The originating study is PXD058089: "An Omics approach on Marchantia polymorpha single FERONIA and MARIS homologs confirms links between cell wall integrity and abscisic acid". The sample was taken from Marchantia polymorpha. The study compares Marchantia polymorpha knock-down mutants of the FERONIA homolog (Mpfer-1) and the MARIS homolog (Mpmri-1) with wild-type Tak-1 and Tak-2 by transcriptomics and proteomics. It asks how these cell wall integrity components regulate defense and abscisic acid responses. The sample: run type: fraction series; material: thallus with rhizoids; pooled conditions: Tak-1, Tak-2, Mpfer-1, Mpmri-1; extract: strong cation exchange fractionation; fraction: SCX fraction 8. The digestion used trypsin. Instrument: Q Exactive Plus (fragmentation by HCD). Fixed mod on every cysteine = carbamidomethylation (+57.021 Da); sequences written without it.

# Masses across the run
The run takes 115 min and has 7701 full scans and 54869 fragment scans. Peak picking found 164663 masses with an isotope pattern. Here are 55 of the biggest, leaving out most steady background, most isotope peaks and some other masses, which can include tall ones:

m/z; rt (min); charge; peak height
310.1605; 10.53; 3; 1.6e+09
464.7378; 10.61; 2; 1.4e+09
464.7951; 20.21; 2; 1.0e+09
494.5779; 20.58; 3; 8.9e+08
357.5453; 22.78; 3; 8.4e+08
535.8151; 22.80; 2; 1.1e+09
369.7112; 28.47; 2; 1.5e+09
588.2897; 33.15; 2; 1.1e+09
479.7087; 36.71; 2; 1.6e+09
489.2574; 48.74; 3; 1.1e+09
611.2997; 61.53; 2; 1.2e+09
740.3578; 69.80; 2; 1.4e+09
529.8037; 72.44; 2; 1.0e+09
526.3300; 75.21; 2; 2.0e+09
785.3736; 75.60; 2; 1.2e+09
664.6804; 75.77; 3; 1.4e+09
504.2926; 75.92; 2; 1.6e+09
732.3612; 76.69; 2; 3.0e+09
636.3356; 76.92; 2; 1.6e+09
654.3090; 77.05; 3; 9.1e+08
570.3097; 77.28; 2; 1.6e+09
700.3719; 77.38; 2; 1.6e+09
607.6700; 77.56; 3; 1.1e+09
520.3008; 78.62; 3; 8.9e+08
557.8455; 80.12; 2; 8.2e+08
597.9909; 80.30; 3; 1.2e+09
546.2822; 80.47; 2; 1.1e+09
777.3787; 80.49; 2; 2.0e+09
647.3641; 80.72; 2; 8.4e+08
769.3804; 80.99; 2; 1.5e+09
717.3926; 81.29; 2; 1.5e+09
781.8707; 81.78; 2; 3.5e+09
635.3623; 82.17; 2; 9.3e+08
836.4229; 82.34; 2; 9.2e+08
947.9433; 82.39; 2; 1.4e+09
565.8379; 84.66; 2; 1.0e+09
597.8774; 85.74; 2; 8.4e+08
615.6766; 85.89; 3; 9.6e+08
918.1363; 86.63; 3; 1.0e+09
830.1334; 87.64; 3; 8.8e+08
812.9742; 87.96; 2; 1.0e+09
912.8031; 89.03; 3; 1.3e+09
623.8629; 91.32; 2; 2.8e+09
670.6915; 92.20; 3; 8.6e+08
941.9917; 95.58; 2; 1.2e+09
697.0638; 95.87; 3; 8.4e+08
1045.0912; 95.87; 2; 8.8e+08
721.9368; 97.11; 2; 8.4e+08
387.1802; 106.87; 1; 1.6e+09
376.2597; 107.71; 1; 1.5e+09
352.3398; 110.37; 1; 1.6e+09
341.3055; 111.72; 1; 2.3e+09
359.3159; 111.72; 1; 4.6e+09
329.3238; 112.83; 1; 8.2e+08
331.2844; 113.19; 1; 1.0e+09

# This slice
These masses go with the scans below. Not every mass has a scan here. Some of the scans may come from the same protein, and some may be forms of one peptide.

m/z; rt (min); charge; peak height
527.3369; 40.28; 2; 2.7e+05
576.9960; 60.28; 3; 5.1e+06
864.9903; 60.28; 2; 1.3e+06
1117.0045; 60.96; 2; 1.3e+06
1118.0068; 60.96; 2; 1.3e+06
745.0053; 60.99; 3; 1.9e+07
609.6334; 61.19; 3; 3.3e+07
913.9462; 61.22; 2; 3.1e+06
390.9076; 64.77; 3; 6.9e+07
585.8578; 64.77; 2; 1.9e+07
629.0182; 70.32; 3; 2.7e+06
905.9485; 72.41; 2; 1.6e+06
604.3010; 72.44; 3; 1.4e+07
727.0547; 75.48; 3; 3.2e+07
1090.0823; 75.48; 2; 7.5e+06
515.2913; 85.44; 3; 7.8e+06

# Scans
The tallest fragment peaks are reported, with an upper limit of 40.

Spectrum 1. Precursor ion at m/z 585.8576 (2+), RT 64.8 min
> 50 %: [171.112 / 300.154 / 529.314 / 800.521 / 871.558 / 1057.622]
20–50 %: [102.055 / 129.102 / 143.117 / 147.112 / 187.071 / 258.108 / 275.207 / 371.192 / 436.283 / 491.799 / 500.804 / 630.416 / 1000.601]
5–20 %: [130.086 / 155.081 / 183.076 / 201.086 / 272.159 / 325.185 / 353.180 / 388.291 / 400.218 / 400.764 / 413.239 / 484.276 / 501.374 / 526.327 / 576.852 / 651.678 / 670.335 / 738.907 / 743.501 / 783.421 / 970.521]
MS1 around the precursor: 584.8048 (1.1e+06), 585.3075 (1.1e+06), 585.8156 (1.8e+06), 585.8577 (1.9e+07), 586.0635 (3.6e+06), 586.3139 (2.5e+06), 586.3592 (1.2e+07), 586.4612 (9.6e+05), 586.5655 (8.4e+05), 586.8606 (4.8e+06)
Fragment assignments: 147.112 = y1 | 275.207 = y2 | 388.291 = y3 | 501.374 = y4 | 630.416 = y5 | 743.501 = y6 | 800.521 = y7 | 400.764 = y7++ | 871.558 = y8 | 436.283 = y8++ | 1000.601 = y9 | 500.804 = y9++ | 1057.622 = y10 | 529.314 = y10++ | 171.112 = b2 | 300.154 = b3 | 371.192 = b4 | 670.335 = b7 | 783.421 = b8 | 129.102 = y1-H2O | 130.086 = y1-NH3 | 491.799 = y9-H2O++ | 353.180 = b4-H2O | 143.117 = a2 | 272.159 = a3 | 576.852 = prec-H2O++ | 183.076 = int. EA-H2O | 187.071 = int. GE | 201.086 = int. EA | 258.108 = int. GEA | 413.239 = int. GLEL | 102.055 = imm. E
Plausible peptides: {"LGEAGLELLKK": "very strong, 99%"}
Source protein: D-3-phosphoglycerate dehydrogenase (AXG93_1333s1150, A0A176WQX5)

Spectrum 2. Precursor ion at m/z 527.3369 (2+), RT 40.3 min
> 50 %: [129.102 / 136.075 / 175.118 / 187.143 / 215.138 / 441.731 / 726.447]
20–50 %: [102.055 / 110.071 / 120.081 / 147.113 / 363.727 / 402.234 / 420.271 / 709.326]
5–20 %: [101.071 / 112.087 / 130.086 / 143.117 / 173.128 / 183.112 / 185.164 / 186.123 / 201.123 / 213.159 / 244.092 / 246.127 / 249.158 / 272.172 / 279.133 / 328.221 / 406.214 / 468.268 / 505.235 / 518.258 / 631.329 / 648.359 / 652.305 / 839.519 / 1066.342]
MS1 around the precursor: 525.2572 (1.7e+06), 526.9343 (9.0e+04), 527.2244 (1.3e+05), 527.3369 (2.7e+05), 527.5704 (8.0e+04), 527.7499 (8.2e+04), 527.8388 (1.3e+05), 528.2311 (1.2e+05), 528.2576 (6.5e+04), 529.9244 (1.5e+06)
Fragment assignments: 147.113 = y1 | 402.234 = y4 | 726.447 = y7 | 363.727 = y7++ | 839.519 = y8 | 420.271 = y8++ | 215.138 = b2 | 328.221 = b3 | 129.102 = y1-H2O | 130.086 = y1-NH3 | 187.143 = a2
Plausible peptides: {"TLLPVKPGTK": "strong, 90%"}
Source protein: KOW domain-containing protein (MARPO_0064s0052, A0A2R6WR84)

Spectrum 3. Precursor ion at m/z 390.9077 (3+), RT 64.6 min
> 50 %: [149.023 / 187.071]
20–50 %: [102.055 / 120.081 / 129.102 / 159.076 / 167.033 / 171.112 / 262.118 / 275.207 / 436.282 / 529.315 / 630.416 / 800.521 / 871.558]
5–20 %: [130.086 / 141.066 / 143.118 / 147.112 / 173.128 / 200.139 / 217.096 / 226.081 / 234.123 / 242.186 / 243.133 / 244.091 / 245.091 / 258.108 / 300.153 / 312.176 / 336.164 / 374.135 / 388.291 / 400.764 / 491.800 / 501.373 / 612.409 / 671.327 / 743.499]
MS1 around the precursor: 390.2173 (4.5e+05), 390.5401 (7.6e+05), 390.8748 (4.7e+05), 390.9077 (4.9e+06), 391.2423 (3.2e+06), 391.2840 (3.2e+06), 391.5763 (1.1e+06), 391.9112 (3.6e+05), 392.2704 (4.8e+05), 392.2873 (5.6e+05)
The same neutral mass as scan 1, in a different charge state and at about the same time. The peaks in common include that scan's y4, y5, y6, y7, y7++, y8, y8++ and y10++.
Fragment assignments: 147.112 = y1 | 275.207 = y2 | 388.291 = y3 | 501.373 = y4 | 630.416 = y5 | 743.499 = y6 | 800.521 = y7 | 400.764 = y7++ | 871.558 = y8 | 436.282 = y8++ | 529.315 = y10++ | 171.112 = b2 | 300.153 = b3 | 129.102 = y1-H2O | 130.086 = y1-NH3 | 612.409 = y5-H2O | 491.800 = y9-H2O++ | 143.118 = a2 | 258.108 = int. GEA | 102.055 = imm. E
Plausible peptides: {"LGEAGLELLKK": "very strong, 99%"}
Source protein: D-3-phosphoglycerate dehydrogenase (AXG93_1333s1150, A0A176WQX5)

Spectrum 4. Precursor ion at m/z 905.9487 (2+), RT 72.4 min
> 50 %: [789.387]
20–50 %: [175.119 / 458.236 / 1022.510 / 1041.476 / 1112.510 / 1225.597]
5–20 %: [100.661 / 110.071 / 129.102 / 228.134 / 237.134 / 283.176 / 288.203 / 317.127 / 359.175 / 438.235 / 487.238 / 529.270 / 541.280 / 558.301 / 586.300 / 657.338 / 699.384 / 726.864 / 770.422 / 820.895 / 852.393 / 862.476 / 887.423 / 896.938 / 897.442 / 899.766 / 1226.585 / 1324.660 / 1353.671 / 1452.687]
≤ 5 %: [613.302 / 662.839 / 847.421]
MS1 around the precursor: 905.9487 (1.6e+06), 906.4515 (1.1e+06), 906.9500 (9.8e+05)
Fragment assignments: 175.119 = y1 | 458.236 = y4 | 529.270 = y5 | 789.387 = y7 | 1041.476 = y9 | 1112.510 = y10 | 1225.597 = y11 | 613.302 = y11++ | 1324.660 = y12 | 662.839 = y12++ | 726.864 = y13++ | 820.895 = y15++ | 228.134 = b3 | 359.175 = b4 | 487.238 = b5 | 586.300 = b6 | 699.384 = b7 | 770.422 = b8 | 1022.510 = b10 | 1353.671 = b13 | 896.938 = prec-H2O++ | 897.442 = prec-NH3++ | 317.127 = int. GMQ | 110.071 = imm. H
Plausible peptides: {"GLGMQVIAHDPYAPADR": "very strong, 99%"}
Source protein: D-3-phosphoglycerate dehydrogenase (AXG93_1333s1150, A0A176WQX5)

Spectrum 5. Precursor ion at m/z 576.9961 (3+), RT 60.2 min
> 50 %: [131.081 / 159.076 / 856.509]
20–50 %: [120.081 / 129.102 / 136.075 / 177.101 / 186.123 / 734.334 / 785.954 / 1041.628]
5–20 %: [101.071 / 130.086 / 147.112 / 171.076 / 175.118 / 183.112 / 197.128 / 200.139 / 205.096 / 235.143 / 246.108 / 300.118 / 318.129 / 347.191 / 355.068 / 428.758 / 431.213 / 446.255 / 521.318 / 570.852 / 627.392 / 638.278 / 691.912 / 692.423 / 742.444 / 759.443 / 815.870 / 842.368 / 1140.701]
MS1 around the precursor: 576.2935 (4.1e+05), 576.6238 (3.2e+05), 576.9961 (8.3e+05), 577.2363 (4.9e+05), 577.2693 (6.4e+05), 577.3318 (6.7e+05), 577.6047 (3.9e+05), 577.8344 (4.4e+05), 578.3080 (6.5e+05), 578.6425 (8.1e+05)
Fragment assignments: 147.112 = y1 | 347.191 = y3 | 446.255 = y4 | 856.509 = y8 | 428.758 = y8++ | 1041.628 = y10 | 521.318 = y10++ | 1140.701 = y11 | 570.852 = y11++ | 627.392 = y12++ | 742.444 = y14++ | 785.954 = y15++ | 159.076 = b2 | 246.108 = b3 | 129.102 = y1-H2O | 130.086 = y1-NH3 | 131.081 = a2 | 186.123 = int. GK | 300.118 = int. STE-H2O | 318.129 = int. STE | 431.213 = int. STEI
Plausible peptides: {"SASTEIVGKPTVLVAEK": "very strong, 99%"}
Source protein: D-3-phosphoglycerate dehydrogenase (AXG93_1333s1150, A0A176WQX5)

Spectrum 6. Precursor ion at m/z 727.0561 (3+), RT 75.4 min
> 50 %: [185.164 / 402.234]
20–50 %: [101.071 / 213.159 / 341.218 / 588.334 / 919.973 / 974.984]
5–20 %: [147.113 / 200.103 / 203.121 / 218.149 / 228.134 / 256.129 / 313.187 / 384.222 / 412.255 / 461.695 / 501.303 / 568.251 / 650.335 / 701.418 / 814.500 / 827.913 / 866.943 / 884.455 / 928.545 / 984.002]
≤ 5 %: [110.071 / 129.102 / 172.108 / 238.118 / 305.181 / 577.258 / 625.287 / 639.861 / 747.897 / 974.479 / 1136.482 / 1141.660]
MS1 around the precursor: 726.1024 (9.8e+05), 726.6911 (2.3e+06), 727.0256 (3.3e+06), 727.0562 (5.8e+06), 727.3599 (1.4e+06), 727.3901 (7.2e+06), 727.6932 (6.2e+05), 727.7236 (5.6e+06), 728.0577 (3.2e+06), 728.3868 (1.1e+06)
Fragment assignments: 147.113 = y1 | 218.149 = y2 | 305.181 = y3 | 402.234 = y4 | 501.303 = y5 | 588.334 = y6 | 701.418 = y7 | 814.500 = y8 | 928.545 = y9 | 1141.660 = y11 | 639.861 = y12++ | 747.897 = y14++ | 827.913 = y15++ | 884.455 = y16++ | 919.973 = y17++ | 984.002 = y18++ | 213.159 = b2 | 341.218 = b3 | 412.255 = b4 | 129.102 = y1-H2O | 384.222 = y4-H2O | 185.164 = a2 | 172.108 = int. QA-CO | 200.103 = int. QA | 228.134 = int. VQ | 238.118 = int. PSA-H2O | 256.129 = int. PSA | 313.187 = int. QAL | 101.071 = imm. Q | 110.071 = imm. H
Plausible peptides: {"LVQALCSEHNVNLISVPSAK": "very strong, 99%"}
Source protein: 40S ribosomal protein S12 (AXG93_1713s1080, A0A176VQY8)

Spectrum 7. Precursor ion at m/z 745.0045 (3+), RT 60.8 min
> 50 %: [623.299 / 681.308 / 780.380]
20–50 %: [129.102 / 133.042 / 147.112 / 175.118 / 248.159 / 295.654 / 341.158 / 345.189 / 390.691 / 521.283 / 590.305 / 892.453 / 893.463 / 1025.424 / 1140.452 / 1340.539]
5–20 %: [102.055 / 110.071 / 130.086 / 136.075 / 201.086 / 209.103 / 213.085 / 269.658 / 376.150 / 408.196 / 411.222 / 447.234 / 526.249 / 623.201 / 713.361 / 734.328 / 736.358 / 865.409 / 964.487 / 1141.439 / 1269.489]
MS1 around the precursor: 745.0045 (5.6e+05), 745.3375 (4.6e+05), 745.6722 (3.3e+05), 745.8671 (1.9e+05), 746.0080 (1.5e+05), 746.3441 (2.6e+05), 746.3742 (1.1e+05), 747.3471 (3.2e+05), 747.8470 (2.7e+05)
Fragment assignments: 147.112 = y1 | 248.159 = y2 | 411.222 = y3 | 526.249 = y4 | 623.299 = y5 | 865.409 = y7 | 1025.424 = y8 | 1140.452 = y9 | 1269.489 = y10 | 1340.539 = y11 | 209.103 = b2 | 408.196 = b4 | 521.283 = b5 | 681.308 = b6 | 341.158 = b6++ | 780.380 = b7 | 390.691 = b7++ | 893.463 = b8 | 447.234 = b8++ | 964.487 = b9 | 129.102 = y1-H2O | 130.086 = y1-NH3 | 734.328 = y6-NH3 | 201.086 = int. AE | 213.085 = int. PD | 376.150 = int. PDY | 102.055 = imm. E | 110.071 = imm. H | 133.042 = imm. C(cam) | 136.075 = imm. Y
Plausible peptides: {"HAAQLCVLAEDCNQPDYTK": "very strong, 99%"}
Source protein: 40S ribosomal protein S12 (AXG93_1713s1080, A0A176VQY8)

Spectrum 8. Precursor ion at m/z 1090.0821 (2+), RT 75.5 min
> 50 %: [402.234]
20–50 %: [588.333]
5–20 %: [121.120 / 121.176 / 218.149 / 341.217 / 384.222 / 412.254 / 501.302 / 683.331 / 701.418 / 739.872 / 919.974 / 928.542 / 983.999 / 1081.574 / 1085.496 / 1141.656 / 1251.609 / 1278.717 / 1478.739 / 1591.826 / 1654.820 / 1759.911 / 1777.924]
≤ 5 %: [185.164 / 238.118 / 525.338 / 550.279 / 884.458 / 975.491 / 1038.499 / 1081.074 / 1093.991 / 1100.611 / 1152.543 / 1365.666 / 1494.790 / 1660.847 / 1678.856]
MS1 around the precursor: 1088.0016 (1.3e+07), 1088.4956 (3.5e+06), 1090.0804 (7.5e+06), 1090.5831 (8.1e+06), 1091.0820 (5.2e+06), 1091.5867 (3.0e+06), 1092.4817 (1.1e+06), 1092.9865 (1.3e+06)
Same neutral mass as scan 6, at another charge and at about the same time. Shared peaks include scan 6's y5, y6, y7, y9, y11, y16++, y17++ and y18++.
Fragment assignments: 218.149 = y2 | 402.234 = y4 | 501.302 = y5 | 588.333 = y6 | 701.418 = y7 | 928.542 = y9 | 1141.656 = y11 | 1278.717 = y12 | 1494.790 = y14 | 1654.820 = y15 | 884.458 = y16++ | 919.974 = y17++ | 983.999 = y18++ | 341.217 = b3 | 412.254 = b4 | 525.338 = b5 | 1038.499 = b9 | 1152.543 = b10 | 1251.609 = b11 | 1365.666 = b12 | 683.331 = b12++ | 1478.739 = b13 | 739.872 = b13++ | 1591.826 = b14 | 1678.856 = b15 | 1777.924 = b16 | 384.222 = y4-H2O | 975.491 = y18-NH3++ | 1660.847 = b15-H2O | 1759.911 = b16-H2O | 185.164 = a2 | 1081.074 = prec-H2O++ | 1081.574 = prec-NH3++
Plausible peptides: {"LVQALCSEHNVNLISVPSAK": "very strong, 99%"}
Source protein: 40S ribosomal protein S12 (AXG93_1713s1080, A0A176VQY8)

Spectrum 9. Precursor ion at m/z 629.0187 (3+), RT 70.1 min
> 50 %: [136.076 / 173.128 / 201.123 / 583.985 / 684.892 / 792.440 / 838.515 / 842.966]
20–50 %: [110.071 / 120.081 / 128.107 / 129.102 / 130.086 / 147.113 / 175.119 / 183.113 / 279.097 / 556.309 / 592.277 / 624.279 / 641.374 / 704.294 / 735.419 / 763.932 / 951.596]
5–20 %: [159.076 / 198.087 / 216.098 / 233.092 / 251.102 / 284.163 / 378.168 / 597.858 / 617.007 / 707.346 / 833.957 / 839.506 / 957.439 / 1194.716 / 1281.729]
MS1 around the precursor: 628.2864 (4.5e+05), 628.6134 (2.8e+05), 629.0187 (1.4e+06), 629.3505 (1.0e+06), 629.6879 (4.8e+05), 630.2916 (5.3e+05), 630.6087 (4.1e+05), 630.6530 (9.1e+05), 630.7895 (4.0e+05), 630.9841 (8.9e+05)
Fragment assignments: 147.113 = y1 | 838.515 = y7 | 951.596 = y8 | 1194.716 = y11 | 597.858 = y11++ | 1281.729 = y12 | 641.374 = y12++ | 684.892 = y13++ | 735.419 = y14++ | 763.932 = y15++ | 792.440 = y16++ | 842.966 = y17++ | 201.123 = b2 | 129.102 = y1-H2O | 130.086 = y1-NH3 | 833.957 = y17-H2O++ | 183.113 = b2-H2O | 284.163 = b3-H2O | 173.128 = a2 | 159.076 = int. TG | 198.087 = int. TGG-H2O | 216.098 = int. TGG
Plausible peptides: {"VTTGGTSSGSVIPRPDILK": "very strong, 99%"}
Source protein: KOW domain-containing protein (MARPO_0064s0052, A0A2R6WR84)

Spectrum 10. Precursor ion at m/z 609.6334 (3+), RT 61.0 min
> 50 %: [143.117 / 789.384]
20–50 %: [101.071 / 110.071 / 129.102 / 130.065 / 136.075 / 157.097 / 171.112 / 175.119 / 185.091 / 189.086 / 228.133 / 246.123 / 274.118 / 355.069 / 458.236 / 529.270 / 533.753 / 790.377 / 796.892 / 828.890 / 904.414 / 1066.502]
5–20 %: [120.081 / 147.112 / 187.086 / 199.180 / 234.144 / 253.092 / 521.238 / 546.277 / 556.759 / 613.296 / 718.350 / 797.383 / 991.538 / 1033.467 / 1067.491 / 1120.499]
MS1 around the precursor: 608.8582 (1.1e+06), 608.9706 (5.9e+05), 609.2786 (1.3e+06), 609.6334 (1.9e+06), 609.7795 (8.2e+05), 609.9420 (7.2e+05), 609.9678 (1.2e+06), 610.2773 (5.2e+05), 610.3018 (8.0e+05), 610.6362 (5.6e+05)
Compared with scan 4, this peptide measures about 16.00 Da heavier. Recurring here: scan 4's b3, y1, y4, y5, y7 and y11++. Moved by the same mass, divided by the ion's charge: scan 4's y15++ to 828.890.
Fragment assignments: 175.119 = y1 | 458.236 = y4 | 529.270 = y5 | 789.384 = y7 | 904.414 = y8 | 521.238 = y9++ | 556.759 = y10++ | 613.296 = y11++ | 828.890 = y15++ | 171.112 = b2 | 228.133 = b3 | 718.350 = y13-NH3++ | 796.892 = y15-CH4SO++ | 143.117 = a2 | 253.092 = int. HD | 101.071 = imm. Q | 110.071 = imm. H | 136.075 = imm. Y
Plausible peptides: {"GLGM[Oxidation]QVIAHDPYAPADR": "very strong, 99%"}
Source protein: D-3-phosphoglycerate dehydrogenase (AXG93_1333s1150, A0A176WQX5)

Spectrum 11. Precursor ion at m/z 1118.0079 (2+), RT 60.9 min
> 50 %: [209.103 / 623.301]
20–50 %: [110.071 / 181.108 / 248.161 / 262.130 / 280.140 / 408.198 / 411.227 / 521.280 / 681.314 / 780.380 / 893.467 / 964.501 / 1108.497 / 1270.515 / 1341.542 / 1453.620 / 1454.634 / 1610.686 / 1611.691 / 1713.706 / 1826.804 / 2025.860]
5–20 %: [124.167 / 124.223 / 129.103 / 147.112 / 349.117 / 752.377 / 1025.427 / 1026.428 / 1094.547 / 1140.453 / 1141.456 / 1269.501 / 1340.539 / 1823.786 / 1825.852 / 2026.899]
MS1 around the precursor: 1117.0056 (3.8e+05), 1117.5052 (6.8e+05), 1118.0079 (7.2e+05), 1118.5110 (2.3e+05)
Fragment assignments: 147.112 = y1 | 248.161 = y2 | 411.227 = y3 | 623.301 = y5 | 1025.427 = y8 | 1140.453 = y9 | 1269.501 = y10 | 1340.539 = y11 | 1453.620 = y12 | 209.103 = b2 | 280.140 = b3 | 408.198 = b4 | 521.280 = b5 | 681.314 = b6 | 780.380 = b7 | 893.467 = b8 | 964.501 = b9 | 1610.686 = b14 | 129.103 = y1-H2O | 262.130 = b3-H2O | 181.108 = a2 | 1108.497 = prec-NH3++ | 110.071 = imm. H | 1026.428 = y8 isotope | 1141.456 = y9 isotope | 1270.515 = y10 isotope | 1341.542 = y11 isotope | 1454.634 = y12 isotope | 1611.691 = b14 isotope
Plausible peptides: {"HAAQLCVLAEDCNQPDYTK selected as M+2": "very strong, 99%"}
Source protein: 40S ribosomal protein S12 (AXG93_1713s1080, A0A176VQY8)

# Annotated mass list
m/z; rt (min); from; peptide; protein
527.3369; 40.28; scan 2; TLLPVKPGTK; KOW domain-containing protein (A0A2R6WR84)
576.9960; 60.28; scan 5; SASTEIVGKPTVLVAEK; D-3-phosphoglycerate dehydrogenase (A0A176WQX5)
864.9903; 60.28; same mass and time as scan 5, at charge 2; SASTEIVGKPTVLVAEK; D-3-phosphoglycerate dehydrogenase (A0A176WQX5)
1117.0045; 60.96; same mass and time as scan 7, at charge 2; HAAQLCVLAEDCNQPDYTK; 40S ribosomal protein S12 (A0A176VQY8)
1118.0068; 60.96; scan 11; HAAQLCVLAEDCNQPDYTK selected as M+2; 40S ribosomal protein S12 (A0A176VQY8)
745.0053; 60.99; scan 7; HAAQLCVLAEDCNQPDYTK; 40S ribosomal protein S12 (A0A176VQY8)
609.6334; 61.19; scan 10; GLGM[Oxidation]QVIAHDPYAPADR; D-3-phosphoglycerate dehydrogenase (A0A176WQX5)
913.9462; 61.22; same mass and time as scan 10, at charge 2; GLGM[Oxidation]QVIAHDPYAPADR; D-3-phosphoglycerate dehydrogenase (A0A176WQX5)
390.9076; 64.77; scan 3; LGEAGLELLKK; D-3-phosphoglycerate dehydrogenase (A0A176WQX5)
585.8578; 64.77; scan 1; LGEAGLELLKK; D-3-phosphoglycerate dehydrogenase (A0A176WQX5)
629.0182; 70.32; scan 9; VTTGGTSSGSVIPRPDILK; KOW domain-containing protein (A0A2R6WR84)
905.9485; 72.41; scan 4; GLGMQVIAHDPYAPADR; D-3-phosphoglycerate dehydrogenase (A0A176WQX5)
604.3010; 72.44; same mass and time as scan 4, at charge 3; GLGMQVIAHDPYAPADR; D-3-phosphoglycerate dehydrogenase (A0A176WQX5)
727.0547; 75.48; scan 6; LVQALCSEHNVNLISVPSAK; 40S ribosomal protein S12 (A0A176VQY8)
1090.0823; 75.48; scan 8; LVQALCSEHNVNLISVPSAK; 40S ribosomal protein S12 (A0A176VQY8)
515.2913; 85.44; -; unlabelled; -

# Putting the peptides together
- Scans 1, 3, 4, 5 and 10: 3 peptides of D-3-phosphoglycerate dehydrogenase (AXG93_1333s1150, A0A176WQX5). These scans cover residues 81-108 and 249-265 of its 630 residues.
- Scans 2 and 9: 2 peptides of KOW domain-containing protein (MARPO_0064s0052, A0A2R6WR84). These scans cover residues 105-123 and 127-136 of its 163 residues.
- Scans 6, 7, 8 and 11: 2 peptides of 40S ribosomal protein S12 (AXG93_1713s1080, A0A176VQY8). These scans cover residues 60-98 of its 146 residues.